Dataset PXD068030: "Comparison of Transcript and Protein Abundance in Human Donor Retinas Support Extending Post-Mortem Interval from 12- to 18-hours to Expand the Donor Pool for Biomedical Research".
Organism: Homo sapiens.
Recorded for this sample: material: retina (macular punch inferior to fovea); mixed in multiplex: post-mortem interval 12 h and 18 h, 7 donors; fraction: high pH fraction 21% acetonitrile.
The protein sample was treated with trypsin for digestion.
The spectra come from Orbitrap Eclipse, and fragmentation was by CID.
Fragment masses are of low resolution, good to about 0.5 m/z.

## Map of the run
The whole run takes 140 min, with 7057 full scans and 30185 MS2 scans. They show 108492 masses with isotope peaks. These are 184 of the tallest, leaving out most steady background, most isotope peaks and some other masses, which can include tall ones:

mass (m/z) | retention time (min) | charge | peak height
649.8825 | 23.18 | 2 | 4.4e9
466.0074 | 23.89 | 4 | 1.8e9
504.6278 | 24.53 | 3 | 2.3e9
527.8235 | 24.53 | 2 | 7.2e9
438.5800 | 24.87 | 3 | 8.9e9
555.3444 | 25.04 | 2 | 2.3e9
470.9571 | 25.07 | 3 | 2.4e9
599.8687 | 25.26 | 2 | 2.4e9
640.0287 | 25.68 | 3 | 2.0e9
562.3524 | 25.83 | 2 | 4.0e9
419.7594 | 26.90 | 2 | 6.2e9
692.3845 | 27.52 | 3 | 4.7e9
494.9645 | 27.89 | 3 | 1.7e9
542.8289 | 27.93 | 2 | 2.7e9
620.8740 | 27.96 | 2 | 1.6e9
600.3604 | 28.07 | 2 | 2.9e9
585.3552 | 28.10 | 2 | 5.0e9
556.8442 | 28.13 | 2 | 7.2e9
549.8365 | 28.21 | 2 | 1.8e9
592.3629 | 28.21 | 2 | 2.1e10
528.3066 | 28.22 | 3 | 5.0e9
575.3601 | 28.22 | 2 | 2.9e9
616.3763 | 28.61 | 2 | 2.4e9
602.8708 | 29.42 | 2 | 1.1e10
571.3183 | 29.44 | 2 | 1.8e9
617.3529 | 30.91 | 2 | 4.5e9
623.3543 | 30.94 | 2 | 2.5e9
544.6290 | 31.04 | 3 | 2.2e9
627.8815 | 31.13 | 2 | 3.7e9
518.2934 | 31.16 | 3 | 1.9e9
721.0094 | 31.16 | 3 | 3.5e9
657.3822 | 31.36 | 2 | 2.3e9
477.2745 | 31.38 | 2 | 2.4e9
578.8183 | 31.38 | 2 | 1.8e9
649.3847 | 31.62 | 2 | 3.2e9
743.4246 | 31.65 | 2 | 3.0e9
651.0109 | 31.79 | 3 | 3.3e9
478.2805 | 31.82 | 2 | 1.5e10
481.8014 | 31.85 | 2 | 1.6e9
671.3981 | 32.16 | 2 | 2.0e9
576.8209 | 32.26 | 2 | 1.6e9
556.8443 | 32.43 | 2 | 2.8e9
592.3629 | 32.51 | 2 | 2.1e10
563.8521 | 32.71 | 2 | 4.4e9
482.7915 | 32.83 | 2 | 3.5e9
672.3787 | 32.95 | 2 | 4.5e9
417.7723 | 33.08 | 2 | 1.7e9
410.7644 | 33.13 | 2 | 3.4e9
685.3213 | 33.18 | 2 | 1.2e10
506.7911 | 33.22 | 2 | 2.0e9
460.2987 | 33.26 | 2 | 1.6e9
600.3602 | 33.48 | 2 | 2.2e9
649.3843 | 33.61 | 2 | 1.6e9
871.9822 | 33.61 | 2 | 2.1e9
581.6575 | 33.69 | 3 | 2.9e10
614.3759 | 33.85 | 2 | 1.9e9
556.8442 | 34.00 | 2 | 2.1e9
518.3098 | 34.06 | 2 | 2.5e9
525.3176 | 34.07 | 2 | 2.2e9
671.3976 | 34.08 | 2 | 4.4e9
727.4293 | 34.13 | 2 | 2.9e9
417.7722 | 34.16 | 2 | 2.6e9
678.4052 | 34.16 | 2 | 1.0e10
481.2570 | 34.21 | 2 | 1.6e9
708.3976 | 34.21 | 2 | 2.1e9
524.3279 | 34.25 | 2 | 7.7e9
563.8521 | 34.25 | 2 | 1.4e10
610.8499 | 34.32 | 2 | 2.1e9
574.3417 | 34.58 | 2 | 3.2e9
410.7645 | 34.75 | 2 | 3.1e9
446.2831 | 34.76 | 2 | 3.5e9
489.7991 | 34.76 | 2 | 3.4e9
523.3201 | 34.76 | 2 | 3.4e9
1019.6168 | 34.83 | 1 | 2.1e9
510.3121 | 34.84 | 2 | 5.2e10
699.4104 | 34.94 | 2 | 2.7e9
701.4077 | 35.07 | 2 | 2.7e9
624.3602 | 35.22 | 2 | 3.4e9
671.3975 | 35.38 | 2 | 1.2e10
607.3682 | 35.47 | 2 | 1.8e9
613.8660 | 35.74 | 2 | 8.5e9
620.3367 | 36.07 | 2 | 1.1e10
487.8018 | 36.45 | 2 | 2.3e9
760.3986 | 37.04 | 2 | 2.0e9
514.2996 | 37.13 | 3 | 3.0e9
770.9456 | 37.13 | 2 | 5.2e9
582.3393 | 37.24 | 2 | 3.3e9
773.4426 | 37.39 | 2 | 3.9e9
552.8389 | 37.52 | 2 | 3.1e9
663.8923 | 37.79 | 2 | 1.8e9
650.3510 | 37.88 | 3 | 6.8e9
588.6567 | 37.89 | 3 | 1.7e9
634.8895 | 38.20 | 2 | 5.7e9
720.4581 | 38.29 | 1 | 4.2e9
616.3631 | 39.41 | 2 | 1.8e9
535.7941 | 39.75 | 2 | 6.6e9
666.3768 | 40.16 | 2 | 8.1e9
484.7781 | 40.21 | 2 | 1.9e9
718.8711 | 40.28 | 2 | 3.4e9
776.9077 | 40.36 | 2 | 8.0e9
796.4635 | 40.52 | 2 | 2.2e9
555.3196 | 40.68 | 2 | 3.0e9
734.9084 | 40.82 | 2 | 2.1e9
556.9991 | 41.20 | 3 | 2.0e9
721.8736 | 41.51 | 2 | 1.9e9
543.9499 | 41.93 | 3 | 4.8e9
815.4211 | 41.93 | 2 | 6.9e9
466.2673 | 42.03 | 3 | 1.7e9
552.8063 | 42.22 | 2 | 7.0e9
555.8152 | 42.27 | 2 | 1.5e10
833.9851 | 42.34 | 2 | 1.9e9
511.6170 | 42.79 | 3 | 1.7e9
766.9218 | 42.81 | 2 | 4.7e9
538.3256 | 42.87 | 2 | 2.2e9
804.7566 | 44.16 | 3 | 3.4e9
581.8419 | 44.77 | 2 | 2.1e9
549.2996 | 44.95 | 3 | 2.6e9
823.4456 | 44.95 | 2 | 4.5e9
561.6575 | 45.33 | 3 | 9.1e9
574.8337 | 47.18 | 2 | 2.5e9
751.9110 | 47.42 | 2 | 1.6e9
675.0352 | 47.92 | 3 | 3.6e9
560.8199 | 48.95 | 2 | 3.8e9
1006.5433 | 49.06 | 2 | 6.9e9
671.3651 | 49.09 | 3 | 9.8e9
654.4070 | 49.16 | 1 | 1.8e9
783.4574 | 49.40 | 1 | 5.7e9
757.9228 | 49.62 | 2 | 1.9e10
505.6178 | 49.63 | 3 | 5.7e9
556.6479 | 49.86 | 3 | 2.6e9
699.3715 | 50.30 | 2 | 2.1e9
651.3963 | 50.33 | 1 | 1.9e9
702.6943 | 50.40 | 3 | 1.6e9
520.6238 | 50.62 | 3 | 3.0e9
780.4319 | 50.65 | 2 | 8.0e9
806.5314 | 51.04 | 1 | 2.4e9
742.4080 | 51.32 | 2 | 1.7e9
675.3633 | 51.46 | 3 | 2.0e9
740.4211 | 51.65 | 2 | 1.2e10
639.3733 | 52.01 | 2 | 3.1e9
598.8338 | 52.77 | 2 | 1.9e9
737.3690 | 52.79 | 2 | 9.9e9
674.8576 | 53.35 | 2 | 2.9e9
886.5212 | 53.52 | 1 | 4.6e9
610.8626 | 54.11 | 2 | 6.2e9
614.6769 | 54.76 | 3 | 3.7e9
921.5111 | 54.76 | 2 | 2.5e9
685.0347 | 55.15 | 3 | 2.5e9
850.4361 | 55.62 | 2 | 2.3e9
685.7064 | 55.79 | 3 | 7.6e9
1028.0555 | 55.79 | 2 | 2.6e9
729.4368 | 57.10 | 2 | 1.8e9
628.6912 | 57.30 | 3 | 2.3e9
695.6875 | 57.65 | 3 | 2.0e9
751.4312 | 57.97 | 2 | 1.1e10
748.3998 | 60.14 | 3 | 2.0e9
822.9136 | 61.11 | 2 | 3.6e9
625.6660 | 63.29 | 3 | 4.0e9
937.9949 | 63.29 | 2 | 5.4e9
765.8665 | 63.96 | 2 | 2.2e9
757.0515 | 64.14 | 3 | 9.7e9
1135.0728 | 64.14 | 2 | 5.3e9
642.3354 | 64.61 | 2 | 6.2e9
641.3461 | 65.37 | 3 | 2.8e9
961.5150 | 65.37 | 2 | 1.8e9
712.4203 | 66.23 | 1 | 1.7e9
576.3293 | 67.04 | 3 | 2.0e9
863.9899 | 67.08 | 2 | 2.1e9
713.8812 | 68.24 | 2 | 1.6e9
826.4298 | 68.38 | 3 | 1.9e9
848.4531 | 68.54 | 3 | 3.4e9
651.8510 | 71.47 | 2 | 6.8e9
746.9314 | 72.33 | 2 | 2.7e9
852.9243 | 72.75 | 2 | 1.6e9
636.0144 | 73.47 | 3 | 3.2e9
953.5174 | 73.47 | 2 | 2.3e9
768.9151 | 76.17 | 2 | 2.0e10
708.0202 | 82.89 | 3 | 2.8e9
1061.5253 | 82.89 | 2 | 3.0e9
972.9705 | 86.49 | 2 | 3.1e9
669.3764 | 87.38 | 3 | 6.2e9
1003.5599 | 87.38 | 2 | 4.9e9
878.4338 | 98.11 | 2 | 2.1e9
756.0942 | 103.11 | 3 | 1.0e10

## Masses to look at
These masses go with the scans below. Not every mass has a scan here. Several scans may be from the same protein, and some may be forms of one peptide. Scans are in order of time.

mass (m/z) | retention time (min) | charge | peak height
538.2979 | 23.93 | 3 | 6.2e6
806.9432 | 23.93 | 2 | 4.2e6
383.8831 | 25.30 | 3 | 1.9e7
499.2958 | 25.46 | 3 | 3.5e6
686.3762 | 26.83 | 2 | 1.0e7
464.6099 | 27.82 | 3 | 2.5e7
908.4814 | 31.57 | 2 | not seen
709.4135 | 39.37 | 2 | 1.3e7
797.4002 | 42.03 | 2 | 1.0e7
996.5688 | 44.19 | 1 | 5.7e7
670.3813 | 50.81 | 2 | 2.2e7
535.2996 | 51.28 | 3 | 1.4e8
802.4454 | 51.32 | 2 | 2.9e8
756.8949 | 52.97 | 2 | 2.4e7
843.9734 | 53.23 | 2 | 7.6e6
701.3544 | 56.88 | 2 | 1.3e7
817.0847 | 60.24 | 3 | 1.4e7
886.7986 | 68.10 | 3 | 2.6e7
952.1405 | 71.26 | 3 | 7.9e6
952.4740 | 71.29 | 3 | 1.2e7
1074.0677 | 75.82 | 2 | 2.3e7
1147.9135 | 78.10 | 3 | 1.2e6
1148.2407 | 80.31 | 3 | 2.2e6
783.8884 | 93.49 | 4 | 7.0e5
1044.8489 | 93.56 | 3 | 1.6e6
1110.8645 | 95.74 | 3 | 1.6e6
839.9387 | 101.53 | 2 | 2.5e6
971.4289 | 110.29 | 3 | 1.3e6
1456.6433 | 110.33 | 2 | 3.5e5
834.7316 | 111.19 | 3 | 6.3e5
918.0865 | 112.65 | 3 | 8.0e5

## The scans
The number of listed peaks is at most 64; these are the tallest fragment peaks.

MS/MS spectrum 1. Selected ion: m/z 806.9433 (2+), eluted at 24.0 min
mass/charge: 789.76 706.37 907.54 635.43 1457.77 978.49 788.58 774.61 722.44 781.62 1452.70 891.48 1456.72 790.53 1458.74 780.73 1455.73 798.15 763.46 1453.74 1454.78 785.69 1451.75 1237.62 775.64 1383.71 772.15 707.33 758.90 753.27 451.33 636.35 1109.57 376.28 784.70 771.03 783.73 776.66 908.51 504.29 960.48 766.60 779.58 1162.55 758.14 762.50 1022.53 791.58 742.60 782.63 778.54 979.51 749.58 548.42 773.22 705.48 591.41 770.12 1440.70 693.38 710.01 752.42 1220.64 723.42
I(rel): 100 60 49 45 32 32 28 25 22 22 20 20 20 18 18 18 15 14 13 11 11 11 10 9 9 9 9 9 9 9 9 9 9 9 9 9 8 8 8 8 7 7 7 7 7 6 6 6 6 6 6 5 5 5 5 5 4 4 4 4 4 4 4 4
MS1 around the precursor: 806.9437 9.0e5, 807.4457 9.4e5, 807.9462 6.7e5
Assignment: [TMTpro]-AQSDGQSPSK[TMTpro]
How sure: confident
Next best: nothing close
From: A-kinase anchor protein 9 (AKAP9, Q99996)
Fragment annotation:
- b1, 376.28
- y1, 451.33
- b2, 504.29
- b3, 591.41
- y3, 635.43
- y3 isotope, 636.35
- y4-17, 705.48
- b4, 706.37
- b4 isotope, 707.33
- y4, 722.44
- y4 isotope, 723.42
- b5, 763.46
- prec-18^2+, 798.15
- b6, 891.48
- y6, 907.54
- y6 isotope, 908.51
- b7-18, 960.48
- b7, 978.49
- b7 isotope, 979.51
- y7, 1022.53
- y8, 1109.57
- b9, 1162.55
- y9-17, 1220.64
- y9, 1237.62

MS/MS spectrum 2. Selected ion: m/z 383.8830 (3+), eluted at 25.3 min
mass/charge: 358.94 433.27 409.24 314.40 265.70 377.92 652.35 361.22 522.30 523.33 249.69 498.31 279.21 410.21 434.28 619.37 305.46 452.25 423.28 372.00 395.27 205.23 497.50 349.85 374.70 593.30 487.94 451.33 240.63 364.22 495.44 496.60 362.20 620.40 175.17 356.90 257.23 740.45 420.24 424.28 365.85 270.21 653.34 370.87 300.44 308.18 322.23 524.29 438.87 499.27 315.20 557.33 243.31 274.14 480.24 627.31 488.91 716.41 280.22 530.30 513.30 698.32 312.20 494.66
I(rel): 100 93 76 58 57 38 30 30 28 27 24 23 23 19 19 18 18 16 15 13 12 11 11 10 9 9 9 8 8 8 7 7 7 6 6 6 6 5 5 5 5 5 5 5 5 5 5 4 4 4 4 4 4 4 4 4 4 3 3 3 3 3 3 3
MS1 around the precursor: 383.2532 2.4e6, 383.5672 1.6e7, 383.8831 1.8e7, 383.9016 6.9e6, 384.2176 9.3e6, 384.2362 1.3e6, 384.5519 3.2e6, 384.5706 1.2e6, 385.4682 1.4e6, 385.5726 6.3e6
Assignment: [TMTpro]-FAEHSVR
How sure: confident
Next best: nothing close
From: Evolutionarily conserved signaling intermediate in Toll pathway, mitochondrial (ECSIT, Q9BQ95)
Fragment annotation:
- y1, 175.17
- y4^2+, 249.69
- y2, 274.14
- y5^2+, 314.40
- y6^2+, 349.85
- y3, 361.22
- y3 isotope, 362.20
- prec-18^3+, 377.92
- b4^2+, 395.27
- b5^2+, 438.87
- b1, 452.25
- y4, 498.31
- y4 isotope, 499.27
- y5, 627.31
- b3, 652.35
- b3 isotope, 653.34
- y6, 698.32

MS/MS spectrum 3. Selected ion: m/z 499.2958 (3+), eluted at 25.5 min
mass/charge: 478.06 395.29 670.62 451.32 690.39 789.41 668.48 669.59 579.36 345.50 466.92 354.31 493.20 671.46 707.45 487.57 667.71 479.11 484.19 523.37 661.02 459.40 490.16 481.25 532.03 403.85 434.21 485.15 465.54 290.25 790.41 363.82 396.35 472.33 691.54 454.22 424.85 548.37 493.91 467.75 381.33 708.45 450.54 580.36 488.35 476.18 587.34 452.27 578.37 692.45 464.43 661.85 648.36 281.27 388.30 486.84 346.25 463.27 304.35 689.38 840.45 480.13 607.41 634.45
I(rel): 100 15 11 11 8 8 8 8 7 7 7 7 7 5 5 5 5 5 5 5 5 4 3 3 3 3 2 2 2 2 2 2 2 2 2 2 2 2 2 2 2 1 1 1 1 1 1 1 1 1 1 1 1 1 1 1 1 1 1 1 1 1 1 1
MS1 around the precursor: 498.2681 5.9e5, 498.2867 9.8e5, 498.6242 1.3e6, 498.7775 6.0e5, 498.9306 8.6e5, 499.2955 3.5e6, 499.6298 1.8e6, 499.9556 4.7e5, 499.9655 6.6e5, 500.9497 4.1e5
Assignment: [TMTpro]-EQQVQQK[TMTpro]
How sure: confident
Next best: nothing close
From: Solute carrier family 38 member 10 (SLC38A10, Q9HBR0)
Fragment annotation:
- y3^2+, 354.31
- b4^2+, 395.29
- y4^2+, 403.85
- y1, 451.32
- y1 isotope, 452.27
- y6^2+, 532.03
- y2, 579.36
- y2 isotope, 580.36
- b3, 690.39
- b3 isotope, 691.54
- y3, 707.45
- y3 isotope, 708.45
- b4, 789.41
- b4 isotope, 790.41

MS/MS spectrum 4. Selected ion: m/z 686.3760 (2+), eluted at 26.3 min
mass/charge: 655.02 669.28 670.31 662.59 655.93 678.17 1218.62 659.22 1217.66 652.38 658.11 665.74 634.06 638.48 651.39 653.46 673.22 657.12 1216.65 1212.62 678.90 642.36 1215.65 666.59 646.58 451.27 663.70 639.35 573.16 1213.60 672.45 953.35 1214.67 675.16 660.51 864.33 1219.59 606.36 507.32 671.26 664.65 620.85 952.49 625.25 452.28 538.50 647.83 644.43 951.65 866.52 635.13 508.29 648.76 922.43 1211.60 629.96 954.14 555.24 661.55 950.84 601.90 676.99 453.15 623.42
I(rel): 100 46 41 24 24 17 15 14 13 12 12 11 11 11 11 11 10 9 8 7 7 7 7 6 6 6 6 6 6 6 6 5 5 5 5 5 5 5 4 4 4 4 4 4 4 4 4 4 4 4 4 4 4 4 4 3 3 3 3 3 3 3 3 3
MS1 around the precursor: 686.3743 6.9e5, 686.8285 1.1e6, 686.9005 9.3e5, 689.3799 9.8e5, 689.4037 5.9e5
Assignment: not identified

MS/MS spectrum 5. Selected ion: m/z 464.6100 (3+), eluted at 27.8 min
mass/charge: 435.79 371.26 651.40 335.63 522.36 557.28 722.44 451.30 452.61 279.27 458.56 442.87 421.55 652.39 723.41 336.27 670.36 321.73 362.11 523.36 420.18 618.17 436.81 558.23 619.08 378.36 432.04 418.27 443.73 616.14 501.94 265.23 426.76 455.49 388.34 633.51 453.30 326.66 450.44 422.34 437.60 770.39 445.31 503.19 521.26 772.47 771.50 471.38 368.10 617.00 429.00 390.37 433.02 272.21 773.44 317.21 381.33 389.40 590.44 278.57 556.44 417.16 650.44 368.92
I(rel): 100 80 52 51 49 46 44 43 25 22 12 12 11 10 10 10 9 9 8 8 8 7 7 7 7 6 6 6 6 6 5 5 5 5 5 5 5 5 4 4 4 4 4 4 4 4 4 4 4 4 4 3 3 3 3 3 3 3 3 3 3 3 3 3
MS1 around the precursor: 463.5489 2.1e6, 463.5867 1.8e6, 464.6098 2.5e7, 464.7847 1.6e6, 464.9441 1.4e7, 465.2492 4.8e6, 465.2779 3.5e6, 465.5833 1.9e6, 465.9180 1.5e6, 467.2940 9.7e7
Assignment: [TMTpro]-DHLAEAK[TMTpro]
How sure: confident
Next best: nothing close
From: A-kinase anchor protein 9 (AKAP9, Q99996)
Fragment annotation:
- b2^2+, 279.27
- b3^2+, 335.63
- y4^2+ or b4-18^2+, 362.11
- b4^2+, 371.26
- y5^2+, 418.27
- b1, 420.18
- b5^2+, 435.79
- y1, 451.30
- prec-18^3+, 458.56
- y2, 522.36
- y2 isotope, 523.36
- b2, 557.28
- b2 isotope, 558.23
- y3, 651.40
- b3, 670.36
- y4, 722.44

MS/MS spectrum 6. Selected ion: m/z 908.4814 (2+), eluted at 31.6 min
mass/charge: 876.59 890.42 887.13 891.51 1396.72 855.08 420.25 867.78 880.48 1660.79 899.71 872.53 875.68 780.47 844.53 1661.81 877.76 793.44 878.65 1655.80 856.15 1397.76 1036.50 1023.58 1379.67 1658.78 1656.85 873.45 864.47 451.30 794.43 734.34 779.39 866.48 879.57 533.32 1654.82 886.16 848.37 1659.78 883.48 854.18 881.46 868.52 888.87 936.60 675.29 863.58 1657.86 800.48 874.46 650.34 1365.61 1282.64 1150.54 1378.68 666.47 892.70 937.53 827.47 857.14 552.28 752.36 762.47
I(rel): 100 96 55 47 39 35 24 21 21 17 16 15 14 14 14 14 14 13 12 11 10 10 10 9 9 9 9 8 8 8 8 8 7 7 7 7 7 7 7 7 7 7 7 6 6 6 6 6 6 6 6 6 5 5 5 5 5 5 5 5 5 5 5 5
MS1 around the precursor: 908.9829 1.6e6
Assignment: [TMTpro]-N[Deamidated]NMQSGVNNTK[TMTpro]
How sure: fairly confident
Next best: [TMTpro]-NN[Deamidated]MQSGVNNTK[TMTpro] - doubtful
These differ only in where the modification sits.
From: NADH dehydrogenase [ubiquinone] iron-sulfur protein 4, mitochondrial (NDUFS4, O43181)
Fragment annotation, assuming the first:
- b1, 420.25
- y1, 451.30
- y2, 552.28
- y3, 666.47
- y4-18, 762.47
- y4, 780.47
- b4, 793.44
- b4 isotope, 794.43
- b5, 880.48
- b5 isotope, 881.46
- prec-18^2+, 899.71
- y6, 936.60
- y7, 1023.58
- b7, 1036.50
- b8, 1150.54
- y9, 1282.64
- b10, 1365.61
- y10-18, 1378.68
- y10-17, 1379.67
- y10, 1396.72
- y10 isotope, 1397.76

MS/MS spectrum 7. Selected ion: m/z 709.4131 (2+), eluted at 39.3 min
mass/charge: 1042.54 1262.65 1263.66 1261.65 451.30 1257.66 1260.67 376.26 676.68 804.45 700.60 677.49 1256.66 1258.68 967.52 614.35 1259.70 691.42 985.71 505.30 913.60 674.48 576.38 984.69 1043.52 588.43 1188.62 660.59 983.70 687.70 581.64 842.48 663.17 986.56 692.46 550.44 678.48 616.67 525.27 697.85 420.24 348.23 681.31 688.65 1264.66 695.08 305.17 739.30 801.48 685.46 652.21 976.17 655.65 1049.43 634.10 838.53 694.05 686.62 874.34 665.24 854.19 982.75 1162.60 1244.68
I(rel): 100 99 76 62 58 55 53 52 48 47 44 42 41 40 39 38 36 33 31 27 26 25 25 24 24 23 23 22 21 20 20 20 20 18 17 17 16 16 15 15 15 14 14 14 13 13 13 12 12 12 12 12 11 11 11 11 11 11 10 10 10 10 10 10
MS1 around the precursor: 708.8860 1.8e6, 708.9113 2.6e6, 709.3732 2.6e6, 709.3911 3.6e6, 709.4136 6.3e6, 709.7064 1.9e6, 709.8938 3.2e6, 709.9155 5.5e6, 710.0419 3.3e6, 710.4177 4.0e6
Assignment: [TMTpro]-AEAEVYK[TMTpro]
How sure: fairly confident
Next best: nothing close
From: A-kinase anchor protein 9 (AKAP9, Q99996)
Fragment annotation:
- a1, 348.23
- b1, 376.26
- y1, 451.30
- b2, 505.30
- b3, 576.38
- y2, 614.35
- prec-18^2+, 700.60
- b5, 804.45
- y4, 842.48
- y5, 913.60
- b6, 967.52
- y6, 1042.54
- y6 isotope, 1043.52

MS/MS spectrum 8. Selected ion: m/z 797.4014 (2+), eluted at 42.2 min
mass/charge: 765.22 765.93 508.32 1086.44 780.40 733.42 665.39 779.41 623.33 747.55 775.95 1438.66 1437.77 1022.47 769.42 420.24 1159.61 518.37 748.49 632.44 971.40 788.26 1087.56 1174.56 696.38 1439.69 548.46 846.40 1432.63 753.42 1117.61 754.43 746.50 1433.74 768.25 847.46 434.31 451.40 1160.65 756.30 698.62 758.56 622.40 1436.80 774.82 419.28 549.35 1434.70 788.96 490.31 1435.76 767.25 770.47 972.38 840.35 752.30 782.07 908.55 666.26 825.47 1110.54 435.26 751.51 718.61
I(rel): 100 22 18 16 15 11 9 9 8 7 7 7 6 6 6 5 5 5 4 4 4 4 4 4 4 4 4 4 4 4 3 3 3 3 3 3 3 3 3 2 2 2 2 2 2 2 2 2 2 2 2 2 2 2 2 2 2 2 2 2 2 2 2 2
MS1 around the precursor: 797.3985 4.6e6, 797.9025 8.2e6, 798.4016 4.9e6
Assignment: [TMTpro]-DAMM[Oxidation]AMN[Deamidated]GK[TMTpro]
How sure: confident
Next best: nothing close
From: Cold-inducible RNA-binding protein (CIRBP, Q14011)
Fragment annotation:
- b1, 420.24
- y1-17, 434.31
- y1, 451.40
- y2-18, 490.31
- y2, 508.32
- b3, 622.40
- y3, 623.33
- b4, 769.42
- b4 isotope, 770.47
- b5, 840.35
- b6, 971.40
- b7, 1086.44
- b7 isotope, 1087.56
- y8, 1174.56

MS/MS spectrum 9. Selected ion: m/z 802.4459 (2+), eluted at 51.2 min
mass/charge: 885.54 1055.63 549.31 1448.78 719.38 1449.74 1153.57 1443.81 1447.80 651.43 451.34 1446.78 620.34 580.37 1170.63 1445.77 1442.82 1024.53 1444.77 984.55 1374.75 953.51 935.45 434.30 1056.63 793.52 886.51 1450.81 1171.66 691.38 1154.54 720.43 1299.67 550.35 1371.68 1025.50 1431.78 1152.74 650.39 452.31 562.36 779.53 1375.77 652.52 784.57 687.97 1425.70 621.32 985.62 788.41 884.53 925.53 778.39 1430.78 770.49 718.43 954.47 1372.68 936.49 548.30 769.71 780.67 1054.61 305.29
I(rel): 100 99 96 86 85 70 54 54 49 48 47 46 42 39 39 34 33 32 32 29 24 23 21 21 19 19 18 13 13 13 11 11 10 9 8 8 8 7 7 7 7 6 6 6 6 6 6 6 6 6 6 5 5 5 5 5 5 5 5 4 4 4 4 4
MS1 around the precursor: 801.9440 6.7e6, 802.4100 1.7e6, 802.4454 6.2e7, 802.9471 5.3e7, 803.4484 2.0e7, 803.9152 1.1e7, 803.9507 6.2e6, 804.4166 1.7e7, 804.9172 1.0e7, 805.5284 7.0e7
Assignment: [TMTpro]-EDAVSFAEK[TMTpro]
How sure: confident
Next best: nothing close
From: NADH dehydrogenase [ubiquinone] iron-sulfur protein 4, mitochondrial (NDUFS4, O43181)
Fragment annotation:
- b1, 434.30
- y1, 451.34
- y1 isotope, 452.31
- b2, 549.31
- b2 isotope, 550.35
- y2-18, 562.36
- y2, 580.37
- b3, 620.34
- b3 isotope, 621.32
- y3, 651.43
- y3 isotope, 652.52
- a4, 691.38
- b4, 719.38
- b4 isotope, 720.43
- a5, 778.39
- b5-18, 788.41
- prec-18^2+, 793.52
- y5, 885.54
- y5 isotope, 886.51
- a6, 925.53
- b6-18, 935.45
- b6, 953.51
- b6 isotope, 954.47
- y6, 984.55
- y6 isotope, 985.62
- b7, 1024.53
- b7 isotope, 1025.50
- y7, 1055.63
- y7 isotope, 1056.63
- y8-18, 1152.74
- b8, 1153.57
- b8 isotope, 1154.54
- y8, 1170.63
- y8 isotope, 1171.66

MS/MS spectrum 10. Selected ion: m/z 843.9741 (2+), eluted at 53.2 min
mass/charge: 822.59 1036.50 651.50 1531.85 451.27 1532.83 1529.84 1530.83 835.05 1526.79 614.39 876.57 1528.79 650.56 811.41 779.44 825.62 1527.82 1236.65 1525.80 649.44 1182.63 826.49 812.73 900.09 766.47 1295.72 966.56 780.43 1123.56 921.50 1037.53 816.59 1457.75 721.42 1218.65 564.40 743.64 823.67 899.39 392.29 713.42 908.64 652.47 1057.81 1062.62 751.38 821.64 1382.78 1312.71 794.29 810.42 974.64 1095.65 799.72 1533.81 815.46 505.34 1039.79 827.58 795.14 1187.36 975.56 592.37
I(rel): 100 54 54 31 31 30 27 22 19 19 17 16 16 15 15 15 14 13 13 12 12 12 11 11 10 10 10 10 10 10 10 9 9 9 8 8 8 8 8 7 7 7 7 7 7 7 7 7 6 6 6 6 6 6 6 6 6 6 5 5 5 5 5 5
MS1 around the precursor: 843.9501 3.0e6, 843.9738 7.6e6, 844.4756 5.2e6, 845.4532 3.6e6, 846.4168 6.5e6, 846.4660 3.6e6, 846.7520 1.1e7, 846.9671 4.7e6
Assignment: [TMTpro]-SLSEEADSLK[TMTpro]
How sure: confident
Next best: nothing close
From: A-kinase anchor protein 9 (AKAP9, Q99996)
Fragment annotation:
- b1, 392.29
- y1, 451.27
- b2, 505.34
- b3, 592.37
- y3, 651.50
- y3 isotope, 652.47
- b4, 721.42
- y4, 766.47
- prec-18^2+, 835.05
- b6, 921.50
- y6, 966.56
- b7, 1036.50
- b7 isotope, 1037.53
- b8, 1123.56
- y8, 1182.63
- b9-18, 1218.65
- b9, 1236.65
- y9, 1295.72

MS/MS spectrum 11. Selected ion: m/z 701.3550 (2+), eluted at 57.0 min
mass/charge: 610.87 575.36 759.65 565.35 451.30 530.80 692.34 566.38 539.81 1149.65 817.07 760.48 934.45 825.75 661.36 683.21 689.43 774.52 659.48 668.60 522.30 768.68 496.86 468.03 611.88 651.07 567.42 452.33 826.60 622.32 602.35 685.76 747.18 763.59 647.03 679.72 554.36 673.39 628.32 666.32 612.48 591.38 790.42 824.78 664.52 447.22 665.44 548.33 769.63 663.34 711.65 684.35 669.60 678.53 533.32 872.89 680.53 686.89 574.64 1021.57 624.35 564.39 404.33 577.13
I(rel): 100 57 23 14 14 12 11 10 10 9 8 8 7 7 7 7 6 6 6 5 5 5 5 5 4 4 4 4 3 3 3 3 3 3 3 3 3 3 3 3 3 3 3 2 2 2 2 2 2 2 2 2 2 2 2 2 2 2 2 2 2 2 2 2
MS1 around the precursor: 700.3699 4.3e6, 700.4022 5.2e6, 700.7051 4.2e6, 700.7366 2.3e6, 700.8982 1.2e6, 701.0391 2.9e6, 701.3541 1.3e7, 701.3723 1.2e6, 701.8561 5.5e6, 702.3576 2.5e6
Assignment: [TMTpro]-VEQLC[Carbamidomethyl]SGAAY
How sure: fairly confident
Next best: nothing close
From: Microtubule-associated protein RP/EB family member 2 (MAPRE2, Q15555)
Fragment annotation:
- b1, 404.33
- b2, 533.32
- y6, 628.32
- b3, 661.36
- prec-18^2+, 692.34
- b4, 774.52
- b5, 934.45
- b6, 1021.57
- b8, 1149.65

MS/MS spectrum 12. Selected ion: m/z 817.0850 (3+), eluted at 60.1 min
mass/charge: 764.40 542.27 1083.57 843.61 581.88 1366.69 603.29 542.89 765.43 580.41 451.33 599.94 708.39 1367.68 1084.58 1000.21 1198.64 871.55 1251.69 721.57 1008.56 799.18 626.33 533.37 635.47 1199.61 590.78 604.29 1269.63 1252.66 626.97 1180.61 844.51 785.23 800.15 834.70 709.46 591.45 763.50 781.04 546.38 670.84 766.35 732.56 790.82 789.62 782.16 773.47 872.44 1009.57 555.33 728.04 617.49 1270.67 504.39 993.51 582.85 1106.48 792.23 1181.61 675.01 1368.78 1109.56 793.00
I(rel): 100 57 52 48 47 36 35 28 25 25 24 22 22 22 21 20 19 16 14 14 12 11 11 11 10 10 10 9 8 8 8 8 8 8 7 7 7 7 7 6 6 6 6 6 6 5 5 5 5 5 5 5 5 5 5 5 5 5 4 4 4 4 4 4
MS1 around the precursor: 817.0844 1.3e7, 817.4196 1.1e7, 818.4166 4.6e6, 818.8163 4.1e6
Assignment: [TMTpro]-TSDGVPFTAADPDYQEK[TMTpro]
How sure: confident
Next best: nothing close
From: Polyadenylate-binding protein-interacting protein 1 (PAIP1, Q9H074)
Fragment annotation:
- y1, 451.33
- y6^2+, 542.27
- b8-18^2+, 546.38
- b8^2+, 555.33
- y2, 580.41
- b9-18^2+, 581.88
- b9^2+, 590.78
- y7^2+, 599.94
- b10-18^2+, 617.49
- b10^2+ or y8-18^2+, 626.33
- y8^2+, 635.47
- y9^2+, 670.84
- y3, 708.39
- y3 isotope, 709.46
- y10^2+, 721.57
- b12^2+, 732.56
- b5, 764.40
- b5 isotope, 765.43
- b13-18^2+, 781.04
- y12^2+, 843.61
- y4, 871.55
- y4 isotope, 872.44
- b16^2+, 1000.21
- b7, 1008.56
- b7 isotope, 1009.57
- y6, 1083.57
- y6 isotope, 1084.58
- b8, 1109.56
- y7, 1198.64
- y7 isotope, 1199.61
- b10, 1251.69
- b10 isotope, 1252.66
- y8, 1269.63
- y8 isotope, 1270.67
- b11, 1366.69
- b11 isotope, 1367.68

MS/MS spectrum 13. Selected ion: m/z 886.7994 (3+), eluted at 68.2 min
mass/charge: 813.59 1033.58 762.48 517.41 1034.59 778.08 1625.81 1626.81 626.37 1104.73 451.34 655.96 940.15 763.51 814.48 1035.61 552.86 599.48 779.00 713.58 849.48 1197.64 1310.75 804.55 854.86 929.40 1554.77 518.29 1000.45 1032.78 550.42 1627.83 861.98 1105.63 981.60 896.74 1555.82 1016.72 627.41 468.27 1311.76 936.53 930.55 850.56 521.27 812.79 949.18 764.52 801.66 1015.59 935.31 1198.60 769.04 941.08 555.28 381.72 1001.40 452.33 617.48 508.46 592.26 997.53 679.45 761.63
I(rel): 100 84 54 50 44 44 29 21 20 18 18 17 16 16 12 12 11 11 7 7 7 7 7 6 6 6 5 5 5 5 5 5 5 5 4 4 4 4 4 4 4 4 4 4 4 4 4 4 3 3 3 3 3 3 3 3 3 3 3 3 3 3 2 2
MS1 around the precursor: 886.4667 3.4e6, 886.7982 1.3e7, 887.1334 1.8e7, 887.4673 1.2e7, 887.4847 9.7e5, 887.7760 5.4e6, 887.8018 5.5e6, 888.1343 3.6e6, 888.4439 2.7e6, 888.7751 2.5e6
Assignment: [TMTpro]-YSAPPDVYLDEAPSSPDVK[TMTpro]
How sure: confident
Next best: nothing close
From: Serine/threonine-protein kinase WNK2 (WNK2, Q9Y3S1)
Fragment annotation:
- y4^2+, 381.72
- y1, 451.34
- y1 isotope, 452.33
- b1, 468.27
- y7^2+, 517.41
- y2, 550.42
- y8^2+, 552.86
- b2, 555.28
- b8^2+, 599.48
- y9^2+, 617.48
- b3, 626.37
- b3 isotope, 627.41
- b9^2+, 655.96
- b10^2+, 713.58
- y4, 762.48
- y4 isotope, 763.51
- b11-18^2+, 769.04
- b11^2+, 778.08
- b12^2+, 813.59
- y5, 849.48
- y5 isotope, 850.56
- b13^2+, 861.98
- y6, 936.53
- b15-18^2+, 940.15
- b15^2+, 949.18
- b16^2+, 997.53
- y7-18, 1015.59
- y7, 1033.58
- y8 or b18^2+, 1104.73
- b8, 1197.64
- b8 isotope, 1198.60
- b9, 1310.75
- b9 isotope, 1311.76
- b11, 1554.77
- b11 isotope, 1555.82
- b12, 1625.81
- b12 isotope, 1626.81

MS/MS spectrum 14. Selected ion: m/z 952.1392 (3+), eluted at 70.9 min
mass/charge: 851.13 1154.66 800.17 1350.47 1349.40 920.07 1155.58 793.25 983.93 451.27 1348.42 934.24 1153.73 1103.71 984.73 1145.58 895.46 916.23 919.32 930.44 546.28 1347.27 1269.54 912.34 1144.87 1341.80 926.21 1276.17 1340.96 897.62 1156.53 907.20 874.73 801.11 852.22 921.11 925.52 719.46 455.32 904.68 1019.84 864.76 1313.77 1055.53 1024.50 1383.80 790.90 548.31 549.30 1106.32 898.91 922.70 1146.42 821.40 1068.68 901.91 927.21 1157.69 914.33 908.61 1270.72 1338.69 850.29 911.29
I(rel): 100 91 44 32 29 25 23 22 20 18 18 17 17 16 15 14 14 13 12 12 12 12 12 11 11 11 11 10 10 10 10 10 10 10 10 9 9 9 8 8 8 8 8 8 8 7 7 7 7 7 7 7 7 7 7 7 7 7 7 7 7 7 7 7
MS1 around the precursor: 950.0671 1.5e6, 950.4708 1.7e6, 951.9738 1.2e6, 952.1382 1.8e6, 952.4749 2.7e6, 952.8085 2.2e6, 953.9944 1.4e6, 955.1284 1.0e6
Assignment: [TMTpro]-EDAVSFAEK[TMTpro]N[Deamidated]GWSYDIEER
How sure: doubtful
Next best: nothing close
From: NADH dehydrogenase [ubiquinone] iron-sulfur protein 4, mitochondrial (NDUFS4, O43181), if the peptide is right
Fragment annotation:
- y4, 546.28
- b4, 719.46
- b10^2+, 851.13
- y12-18^2+, 907.20
- y7, 911.29
- y12^2+, 916.23
- a6, 925.52
- b7, 1024.50
- y15^2+, 1068.68
- b8 or y17^2+, 1153.73
- y9, 1154.66
- y9 isotope, 1155.58
- y10, 1269.54
- y10 isotope, 1270.72
- b17^2+, 1276.17
- b18^2+, 1340.96

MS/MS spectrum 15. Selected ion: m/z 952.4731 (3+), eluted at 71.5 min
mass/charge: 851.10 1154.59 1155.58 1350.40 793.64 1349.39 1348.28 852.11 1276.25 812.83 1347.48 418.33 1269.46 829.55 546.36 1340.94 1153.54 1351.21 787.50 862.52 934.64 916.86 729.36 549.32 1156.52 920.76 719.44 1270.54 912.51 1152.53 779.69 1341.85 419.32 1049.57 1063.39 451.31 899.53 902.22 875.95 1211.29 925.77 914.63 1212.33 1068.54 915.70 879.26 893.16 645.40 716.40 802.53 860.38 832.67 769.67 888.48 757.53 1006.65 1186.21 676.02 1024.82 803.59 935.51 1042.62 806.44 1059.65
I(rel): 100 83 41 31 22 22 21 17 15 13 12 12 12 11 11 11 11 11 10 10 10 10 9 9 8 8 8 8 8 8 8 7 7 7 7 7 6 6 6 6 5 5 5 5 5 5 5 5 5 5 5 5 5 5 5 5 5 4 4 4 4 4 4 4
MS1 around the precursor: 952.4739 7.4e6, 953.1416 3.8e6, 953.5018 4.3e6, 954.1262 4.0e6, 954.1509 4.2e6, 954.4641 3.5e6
Assignment: [TMTpro]-EDAVSFAEK[TMTpro]N[Deamidated]GWSYDIEER via the M+1 peak
How sure: fairly confident
Next best: nothing close
From: NADH dehydrogenase [ubiquinone] iron-sulfur protein 4, mitochondrial (NDUFS4, O43181)
Fragment annotation:
- y4, 546.36
- b2, 549.32
- b4, 719.44
- b9^2+, 793.64
- b10^2+, 851.10
- b7-18, 1006.65
- y15^2+, 1068.54
- b8 or y17^2+, 1153.54
- y9, 1154.59
- y9 isotope, 1155.58
- y18^2+, 1211.29
- y10, 1269.46
- y10 isotope, 1270.54
- b17^2+, 1276.25
- b18^2+, 1340.94

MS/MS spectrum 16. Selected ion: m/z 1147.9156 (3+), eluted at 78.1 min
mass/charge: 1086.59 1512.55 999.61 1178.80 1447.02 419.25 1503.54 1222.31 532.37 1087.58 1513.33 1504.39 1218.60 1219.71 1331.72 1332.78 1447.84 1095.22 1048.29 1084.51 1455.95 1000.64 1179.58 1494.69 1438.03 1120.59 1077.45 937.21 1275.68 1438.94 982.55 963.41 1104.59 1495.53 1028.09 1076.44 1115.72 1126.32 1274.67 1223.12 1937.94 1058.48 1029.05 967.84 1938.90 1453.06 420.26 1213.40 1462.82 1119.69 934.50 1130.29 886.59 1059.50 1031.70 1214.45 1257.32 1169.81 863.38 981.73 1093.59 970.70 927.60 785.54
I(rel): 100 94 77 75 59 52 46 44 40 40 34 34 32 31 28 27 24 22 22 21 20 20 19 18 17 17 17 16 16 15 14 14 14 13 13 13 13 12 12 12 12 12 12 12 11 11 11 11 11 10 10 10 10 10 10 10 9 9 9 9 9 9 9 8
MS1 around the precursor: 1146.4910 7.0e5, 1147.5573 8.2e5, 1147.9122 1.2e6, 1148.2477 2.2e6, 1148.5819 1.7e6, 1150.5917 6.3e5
Assignment: [TMTpro]-PGPTQTLSPN[Deamidated]GENNNDIIQDNNGTIIPFR
How sure: tentative
Next best: [TMTpro]-PGPTQTLSPNGEN[Deamidated]NNDIIQDNNGTIIPFR - doubtful; [TMTpro]-PGPTQTLSPNGENNN[Deamidated]DIIQDNNGTIIPFR - doubtful; [TMTpro]-PGPTQTLSPNGENN[Deamidated]NDIIQDNNGTIIPFR - doubtful
These differ only in where the modification sits.
From: Microtubule-associated protein RP/EB family member 2 (MAPRE2, Q15555), if the peptide is right
Fragment annotation, assuming the first:
- y3, 419.25
- y3 isotope, 420.26
- y4, 532.37
- b5, 785.54
- b6, 886.59
- b7-18, 981.73
- b7-17, 982.55
- b7, 999.61
- b7 isotope, 1000.64
- b17^2+, 1028.09
- y9, 1031.70
- b18^2+, 1084.51
- b8, 1086.59
- b8 isotope, 1087.58
- y20^2+, 1130.29
- y21-18^2+, 1169.81
- y21^2+, 1178.80
- y22^2+, 1222.31
- y11, 1274.67
- b25-18^2+, 1447.02
- b25^2+, 1455.95
- b26-18^2+, 1503.54
- b26^2+, 1512.55

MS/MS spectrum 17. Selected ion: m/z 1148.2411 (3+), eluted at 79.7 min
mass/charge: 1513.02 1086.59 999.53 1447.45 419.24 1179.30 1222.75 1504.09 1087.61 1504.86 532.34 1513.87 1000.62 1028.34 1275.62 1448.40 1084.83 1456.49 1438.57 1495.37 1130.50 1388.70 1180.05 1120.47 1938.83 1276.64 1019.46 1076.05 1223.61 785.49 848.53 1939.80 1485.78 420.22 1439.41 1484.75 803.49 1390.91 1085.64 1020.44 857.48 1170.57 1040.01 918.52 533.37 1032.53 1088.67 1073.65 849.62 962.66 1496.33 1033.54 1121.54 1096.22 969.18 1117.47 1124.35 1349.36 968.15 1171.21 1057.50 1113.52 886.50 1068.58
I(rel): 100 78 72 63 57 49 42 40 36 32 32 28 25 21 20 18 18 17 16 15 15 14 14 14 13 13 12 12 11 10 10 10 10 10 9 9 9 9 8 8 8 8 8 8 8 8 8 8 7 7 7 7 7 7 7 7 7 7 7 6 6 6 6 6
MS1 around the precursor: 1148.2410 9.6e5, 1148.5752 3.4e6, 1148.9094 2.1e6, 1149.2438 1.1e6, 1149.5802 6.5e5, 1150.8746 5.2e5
Assignment: [TMTpro]-PGPTQTLSPN[Deamidated]GENNNDIIQDNN[Deamidated]GTIIPFR
How sure: tentative
Next best: [TMTpro]-PGPTQTLSPNGEN[Deamidated]NNDIIQDNN[Deamidated]GTIIPFR - doubtful; [TMTpro]-PGPTQTLSPNGENNN[Deamidated]DIIQDNN[Deamidated]GTIIPFR - doubtful; [TMTpro]-PGPTQTLSPNGENN[Deamidated]NDIIQDNN[Deamidated]GTIIPFR - doubtful
These differ only in where the modification sits.
From: Microtubule-associated protein RP/EB family member 2 (MAPRE2, Q15555), if the peptide is right
Fragment annotation, assuming the first:
- y3, 419.24
- y3 isotope, 420.22
- y4, 532.34
- y4 isotope, 533.37
- b5 or y7-18, 785.49
- y7, 803.49
- b6, 886.50
- y8, 918.52
- b16-18^2+, 962.66
- b7, 999.53
- b7 isotope, 1000.62
- b17-18^2+ or b17-17^2+, 1019.46
- b17^2+, 1028.34
- y9, 1032.53
- b8-18, 1068.58
- b18^2+, 1084.83
- b8, 1086.59
- b8 isotope, 1087.61
- y20^2+ or y10-17, 1130.50
- y21^2+, 1179.30
- y22^2+, 1222.75
- y11, 1275.62
- y11 isotope, 1276.64
- b23^2+, 1349.36
- y12, 1388.70
- b24-18^2+, 1390.91
- b25-18^2+, 1447.45
- b25^2+, 1456.49
- b12, 1484.75
- b12 isotope, 1485.78
- b26^2+, 1513.02

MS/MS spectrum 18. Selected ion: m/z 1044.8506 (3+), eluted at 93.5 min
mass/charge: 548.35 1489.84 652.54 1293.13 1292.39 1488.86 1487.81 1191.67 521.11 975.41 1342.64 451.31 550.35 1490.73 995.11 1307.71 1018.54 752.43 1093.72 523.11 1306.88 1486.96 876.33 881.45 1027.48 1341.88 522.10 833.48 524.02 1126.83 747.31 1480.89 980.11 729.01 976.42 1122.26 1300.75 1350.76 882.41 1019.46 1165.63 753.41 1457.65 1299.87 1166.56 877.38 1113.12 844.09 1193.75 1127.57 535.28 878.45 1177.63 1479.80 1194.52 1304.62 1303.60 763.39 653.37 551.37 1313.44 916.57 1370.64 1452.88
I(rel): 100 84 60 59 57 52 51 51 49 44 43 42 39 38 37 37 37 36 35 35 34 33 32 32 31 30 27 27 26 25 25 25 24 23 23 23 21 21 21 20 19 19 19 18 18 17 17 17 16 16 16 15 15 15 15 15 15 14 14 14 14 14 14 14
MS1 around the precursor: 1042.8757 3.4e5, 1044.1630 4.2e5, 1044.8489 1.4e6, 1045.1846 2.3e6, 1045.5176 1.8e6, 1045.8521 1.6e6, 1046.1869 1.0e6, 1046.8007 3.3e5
Assignment: [TMTpro]-ETPDEVAQEMIESGFFHESDVK[TMTpro]
How sure: confident
Next best: nothing close
From: Serine/threonine-protein kinase WNK2 (WNK2, Q9Y3S1)
Fragment annotation:
- y1, 451.31
- b2, 535.28
- y2, 550.35
- y2 isotope, 551.37
- y10^2+, 729.01
- b4, 747.31
- y4, 752.43
- y4 isotope, 753.41
- b5, 876.33
- b5 isotope, 877.38
- y5, 881.45
- b6, 975.41
- b6 isotope, 976.42
- y14^2+, 980.11
- y6, 1018.54
- y6 isotope, 1019.46
- b17^2+, 1126.83
- y7, 1165.63
- y18^2+, 1193.75
- b20^2+, 1292.39
- y20^2+, 1299.87
- b9, 1303.60
- b9 isotope, 1304.62
- b21^2+, 1341.88

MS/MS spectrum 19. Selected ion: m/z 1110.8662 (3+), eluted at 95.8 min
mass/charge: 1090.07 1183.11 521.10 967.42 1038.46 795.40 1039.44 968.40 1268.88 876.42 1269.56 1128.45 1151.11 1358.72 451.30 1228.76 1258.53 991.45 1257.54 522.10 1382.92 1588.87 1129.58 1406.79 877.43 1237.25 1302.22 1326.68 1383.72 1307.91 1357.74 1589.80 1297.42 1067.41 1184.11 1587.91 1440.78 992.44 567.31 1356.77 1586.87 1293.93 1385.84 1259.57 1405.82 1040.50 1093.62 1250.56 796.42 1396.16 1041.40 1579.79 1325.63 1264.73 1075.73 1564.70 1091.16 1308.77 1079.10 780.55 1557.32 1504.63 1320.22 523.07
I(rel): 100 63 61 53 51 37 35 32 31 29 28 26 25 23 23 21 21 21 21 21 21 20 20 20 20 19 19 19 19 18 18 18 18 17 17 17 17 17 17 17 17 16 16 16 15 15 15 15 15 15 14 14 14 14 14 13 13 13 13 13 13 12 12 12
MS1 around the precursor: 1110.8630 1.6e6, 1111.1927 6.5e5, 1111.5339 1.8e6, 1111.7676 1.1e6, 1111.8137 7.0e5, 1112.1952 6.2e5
Assignment: [TMTpro]-FDLDGDAPDEIATYM[Oxidation]VEHDFILQAER
How sure: fairly confident
Next best: nothing close
From: Serine/threonine-protein kinase WNK2 (WNK2, Q9Y3S1)
Fragment annotation:
- b2, 567.31
- b4, 795.40
- b4 isotope, 796.42
- y7, 876.42
- y7 isotope, 877.43
- b6, 967.42
- b6 isotope, 968.40
- y8, 991.45
- y8 isotope, 992.44
- b7, 1038.46
- b7 isotope, 1039.44
- y9, 1128.45
- y9 isotope, 1129.58
- b9, 1250.56
- y10, 1257.54
- y22^2+, 1268.88
- y11, 1356.77
- y24^2+, 1382.92
- b22-18^2+, 1405.82

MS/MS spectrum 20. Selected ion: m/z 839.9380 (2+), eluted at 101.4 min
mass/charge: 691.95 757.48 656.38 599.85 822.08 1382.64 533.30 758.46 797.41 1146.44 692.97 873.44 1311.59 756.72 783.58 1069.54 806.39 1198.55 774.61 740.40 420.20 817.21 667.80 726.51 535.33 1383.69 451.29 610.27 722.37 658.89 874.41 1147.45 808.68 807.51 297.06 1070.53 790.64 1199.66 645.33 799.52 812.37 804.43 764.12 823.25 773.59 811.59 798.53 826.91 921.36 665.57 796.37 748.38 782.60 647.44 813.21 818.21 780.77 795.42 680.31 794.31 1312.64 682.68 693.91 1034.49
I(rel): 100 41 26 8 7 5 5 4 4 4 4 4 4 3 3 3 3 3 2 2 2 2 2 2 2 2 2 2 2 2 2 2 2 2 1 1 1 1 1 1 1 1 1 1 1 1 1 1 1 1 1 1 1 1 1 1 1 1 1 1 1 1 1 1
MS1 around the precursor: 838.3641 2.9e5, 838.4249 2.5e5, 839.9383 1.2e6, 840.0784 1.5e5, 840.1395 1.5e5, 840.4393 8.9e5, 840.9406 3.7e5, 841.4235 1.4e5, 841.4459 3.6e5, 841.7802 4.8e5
Assignment: [TMTpro]-DLPQDPVELAMF
How sure: fairly confident
Next best: nothing close
From: Evolutionarily conserved signaling intermediate in Toll pathway, mitochondrial (ECSIT, Q9BQ95)
Fragment annotation:
- b2, 533.30
- b8^2+, 599.85
- b9^2+, 656.38
- y7, 806.39
- y7 isotope, 807.51
- b5, 873.44
- b5 isotope, 874.41
- b7, 1069.54
- b7 isotope, 1070.53
- y10, 1146.44
- y10 isotope, 1147.45
- b8, 1198.55
- b8 isotope, 1199.66
- b9, 1311.59
- b9 isotope, 1312.64
- b10, 1382.64
- b10 isotope, 1383.69

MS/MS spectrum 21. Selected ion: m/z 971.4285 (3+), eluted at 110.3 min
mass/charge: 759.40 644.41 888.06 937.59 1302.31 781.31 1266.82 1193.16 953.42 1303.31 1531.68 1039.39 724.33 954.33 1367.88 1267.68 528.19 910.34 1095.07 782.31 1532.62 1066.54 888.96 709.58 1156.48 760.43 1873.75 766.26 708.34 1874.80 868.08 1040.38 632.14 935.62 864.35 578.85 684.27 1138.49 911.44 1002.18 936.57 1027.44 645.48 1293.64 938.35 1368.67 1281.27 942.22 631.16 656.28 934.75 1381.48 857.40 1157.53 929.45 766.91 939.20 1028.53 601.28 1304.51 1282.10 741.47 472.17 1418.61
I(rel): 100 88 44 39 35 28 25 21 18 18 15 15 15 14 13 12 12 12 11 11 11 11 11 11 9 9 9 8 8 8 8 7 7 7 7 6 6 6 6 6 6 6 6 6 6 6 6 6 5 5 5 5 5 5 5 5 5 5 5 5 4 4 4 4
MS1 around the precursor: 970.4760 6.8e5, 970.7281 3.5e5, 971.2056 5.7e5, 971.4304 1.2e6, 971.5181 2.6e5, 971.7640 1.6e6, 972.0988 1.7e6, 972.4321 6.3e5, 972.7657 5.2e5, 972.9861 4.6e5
Assignment: [TMTpro]-SGWDNYEFDINEVEEGPVFAMC[Carbamidomethyl]
How sure: confident
Next best: nothing close
From: Evolutionarily conserved signaling intermediate in Toll pathway, mitochondrial (ECSIT, Q9BQ95)
Fragment annotation:
- y4, 528.19
- y6, 724.33
- b10^2+, 766.26
- y7, 781.31
- y7 isotope, 782.31
- b5, 864.35
- b12^2+, 888.06
- y8, 910.34
- y8 isotope, 911.44
- b13^2+, 937.59
- b14^2+, 1002.18
- b6, 1027.44
- b6 isotope, 1028.53
- y9, 1039.39
- y9 isotope, 1040.38
- b15^2+, 1066.54
- b16^2+, 1095.07
- b7, 1156.48
- b7 isotope, 1157.53
- b18^2+, 1193.16
- b19^2+, 1266.82
- b20^2+, 1302.31
- b21^2+, 1367.88
- y12, 1381.48
- b9, 1418.61
- b10, 1531.68
- b10 isotope, 1532.62
- b13, 1873.75
- b13 isotope, 1874.80

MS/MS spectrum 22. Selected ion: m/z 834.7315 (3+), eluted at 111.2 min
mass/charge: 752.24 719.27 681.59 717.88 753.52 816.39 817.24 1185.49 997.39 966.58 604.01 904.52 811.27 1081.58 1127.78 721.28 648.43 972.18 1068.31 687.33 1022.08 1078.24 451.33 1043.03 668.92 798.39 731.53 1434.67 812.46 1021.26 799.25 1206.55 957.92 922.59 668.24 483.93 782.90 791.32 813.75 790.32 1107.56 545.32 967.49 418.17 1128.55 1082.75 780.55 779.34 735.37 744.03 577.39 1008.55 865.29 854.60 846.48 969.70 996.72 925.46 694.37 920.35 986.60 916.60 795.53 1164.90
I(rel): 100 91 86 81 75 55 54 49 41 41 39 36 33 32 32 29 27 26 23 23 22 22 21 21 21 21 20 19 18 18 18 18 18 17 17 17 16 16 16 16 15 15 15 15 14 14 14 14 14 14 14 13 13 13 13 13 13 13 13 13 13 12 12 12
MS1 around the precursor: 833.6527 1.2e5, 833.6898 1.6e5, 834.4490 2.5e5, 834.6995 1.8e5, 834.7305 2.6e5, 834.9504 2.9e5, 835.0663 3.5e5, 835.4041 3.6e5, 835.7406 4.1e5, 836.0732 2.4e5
Assignment: [TMTpro]-GLDTETWVEVAWC[Trioxidation]ELQDR
How sure: tentative
Next best: nothing close
From: Serine/threonine-protein kinase WNK2 (WNK2, Q9Y3S1) (or a close relative), if the peptide is right
Fragment annotation:
- y3, 418.17
- b8^2+, 604.01
- b9^2+, 668.24
- b10^2+, 717.88
- b11^2+, 753.52
- y12^2+, 791.32
- y6, 811.27
- y6 isotope, 812.46
- b12^2+, 846.48
- b14^2+, 986.60
- y7, 997.39
- b15^2+, 1043.03
- y8, 1068.31
- b7, 1107.56
- b17^2+, 1164.90
- b8, 1206.55
- b10, 1434.67

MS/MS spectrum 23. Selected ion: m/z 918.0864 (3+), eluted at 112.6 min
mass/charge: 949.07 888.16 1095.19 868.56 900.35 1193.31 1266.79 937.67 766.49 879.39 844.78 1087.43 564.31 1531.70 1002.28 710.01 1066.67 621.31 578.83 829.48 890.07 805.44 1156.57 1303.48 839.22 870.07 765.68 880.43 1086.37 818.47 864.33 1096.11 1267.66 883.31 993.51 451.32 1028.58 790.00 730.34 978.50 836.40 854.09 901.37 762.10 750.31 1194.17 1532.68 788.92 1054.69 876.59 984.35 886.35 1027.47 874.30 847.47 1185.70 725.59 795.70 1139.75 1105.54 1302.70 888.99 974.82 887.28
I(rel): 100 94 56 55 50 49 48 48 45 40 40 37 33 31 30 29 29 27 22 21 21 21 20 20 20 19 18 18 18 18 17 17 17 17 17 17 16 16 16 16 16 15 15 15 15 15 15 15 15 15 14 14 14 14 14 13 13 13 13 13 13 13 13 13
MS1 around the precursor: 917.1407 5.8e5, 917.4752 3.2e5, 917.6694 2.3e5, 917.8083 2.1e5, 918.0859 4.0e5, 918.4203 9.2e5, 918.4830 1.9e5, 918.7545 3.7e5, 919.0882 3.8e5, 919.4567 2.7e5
Relative to scan 21, this peptide measures about 160.03 Da lighter. Recurring here: that scan's b10, b10^2+, b12^2+, b13^2+, b15^2+, b16^2+, b18^2+ and b19^2+. Moved by the same mass: that scan's y6 to 564.31 (y5 here), y7 to 621.31 (y6 here), y8 to 750.31 (y7 here), y9 to 879.39 (y8 here).
Assignment: [TMTpro]-SGWDNYEFDINEVEEGPVFAM
How sure: fairly confident
Next best: nothing close
From: Evolutionarily conserved signaling intermediate in Toll pathway, mitochondrial (ECSIT, Q9BQ95)
Fragment annotation:
- y5, 564.31
- y6, 621.31
- y7, 750.31
- b10^2+, 766.49
- a5, 836.40
- b5, 864.33
- y8, 879.39
- y8 isotope, 880.43
- b12^2+, 888.16
- b13^2+, 937.67
- y9, 978.50
- b6, 1027.47
- b15^2+, 1066.67
- b16^2+, 1095.19
- b7, 1156.57
- b18^2+, 1193.31
- b19^2+, 1266.79
- b8, 1303.48
- b10, 1531.70
- b10 isotope, 1532.68

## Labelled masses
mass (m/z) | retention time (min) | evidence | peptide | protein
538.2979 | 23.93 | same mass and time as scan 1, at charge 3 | [TMTpro]-AQSDGQSPSK[TMTpro] | AKAP9
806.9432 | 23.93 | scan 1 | [TMTpro]-AQSDGQSPSK[TMTpro] | AKAP9
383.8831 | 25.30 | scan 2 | [TMTpro]-FAEHSVR | ECSIT
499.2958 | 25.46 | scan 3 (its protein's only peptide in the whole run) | [TMTpro]-EQQVQQK[TMTpro] | SLC38A10 (rests on one peptide)
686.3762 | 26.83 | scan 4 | unknown | -
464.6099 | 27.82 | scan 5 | [TMTpro]-DHLAEAK[TMTpro] | AKAP9
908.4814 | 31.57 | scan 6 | [TMTpro]-N[Deamidated]NMQSGVNNTK[TMTpro] (site uncertain) | NDUFS4
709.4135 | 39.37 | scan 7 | [TMTpro]-AEAEVYK[TMTpro] | AKAP9
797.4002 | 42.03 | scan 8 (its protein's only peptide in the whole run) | [TMTpro]-DAMM[Oxidation]AMN[Deamidated]GK[TMTpro] | CIRBP (rests on one peptide)
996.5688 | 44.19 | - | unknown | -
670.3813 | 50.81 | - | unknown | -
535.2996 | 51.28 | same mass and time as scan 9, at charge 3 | [TMTpro]-EDAVSFAEK[TMTpro] | NDUFS4
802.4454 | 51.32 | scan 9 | [TMTpro]-EDAVSFAEK[TMTpro] | NDUFS4
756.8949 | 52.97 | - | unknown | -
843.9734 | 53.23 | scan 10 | [TMTpro]-SLSEEADSLK[TMTpro] | AKAP9
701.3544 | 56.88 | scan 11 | [TMTpro]-VEQLC[Carbamidomethyl]SGAAY | MAPRE2
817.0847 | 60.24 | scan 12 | [TMTpro]-TSDGVPFTAADPDYQEK[TMTpro] | PAIP1
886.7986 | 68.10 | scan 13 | [TMTpro]-YSAPPDVYLDEAPSSPDVK[TMTpro] | WNK2
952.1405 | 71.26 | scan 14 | [TMTpro]-EDAVSFAEK[TMTpro]N[Deamidated]GWSYDIEER (only a guess) | NDUFS4, if the peptide is right
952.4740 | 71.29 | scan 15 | [TMTpro]-EDAVSFAEK[TMTpro]N[Deamidated]GWSYDIEER via the M+1 peak | NDUFS4
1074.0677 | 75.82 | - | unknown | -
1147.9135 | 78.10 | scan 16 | [TMTpro]-PGPTQTLSPN[Deamidated]GENNNDIIQDNNGTIIPFR (only a guess) | MAPRE2, if the peptide is right
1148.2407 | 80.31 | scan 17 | [TMTpro]-PGPTQTLSPN[Deamidated]GENNNDIIQDNN[Deamidated]GTIIPFR (uncertain) | MAPRE2, if the peptide is right
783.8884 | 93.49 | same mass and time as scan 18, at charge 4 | [TMTpro]-ETPDEVAQEMIESGFFHESDVK[TMTpro] | WNK2
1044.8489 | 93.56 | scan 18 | [TMTpro]-ETPDEVAQEMIESGFFHESDVK[TMTpro] | WNK2
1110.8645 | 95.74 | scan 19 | [TMTpro]-FDLDGDAPDEIATYM[Oxidation]VEHDFILQAER | WNK2
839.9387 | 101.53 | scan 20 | [TMTpro]-DLPQDPVELAMF | ECSIT
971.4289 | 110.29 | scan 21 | [TMTpro]-SGWDNYEFDINEVEEGPVFAMC[Carbamidomethyl] | ECSIT
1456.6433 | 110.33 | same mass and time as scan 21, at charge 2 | [TMTpro]-SGWDNYEFDINEVEEGPVFAMC[Carbamidomethyl] | ECSIT
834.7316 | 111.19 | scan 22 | [TMTpro]-GLDTETWVEVAWC[Trioxidation]ELQDR (only a guess) | WNK2 (or a close relative), if the peptide is right
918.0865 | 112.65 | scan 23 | [TMTpro]-SGWDNYEFDINEVEEGPVFAM | ECSIT

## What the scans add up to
- Scans 1, 5, 7 and 10: 4 peptides of A-kinase anchor protein 9 (AKAP9, Q99996). These scans cover residues 25-34, 2376-2385, 2738-2744 and 3669-3675 of its 3907 residues.
- Scans 2, 20, 21 and 23: 4 peptides of Evolutionarily conserved signaling intermediate in Toll pathway, mitochondrial (ECSIT, Q9BQ95). These scans cover residues 96-102, 218-229 and 339-360 of its 431 residues.
- Scans 6, 9 and 15: 3 peptides of NADH dehydrogenase [ubiquinone] iron-sulfur protein 4, mitochondrial (NDUFS4, O43181). These scans cover residues 85-95 and 132-150 of its 175 residues. Scan 14 may belong here too.
- Scans 13, 18 and 19: 3 peptides of Serine/threonine-protein kinase WNK2 (WNK2, Q9Y3S1). These scans cover residues 505-526, 1218-1243 and 1804-1822 of its 2297 residues. Scan 22 may belong here too.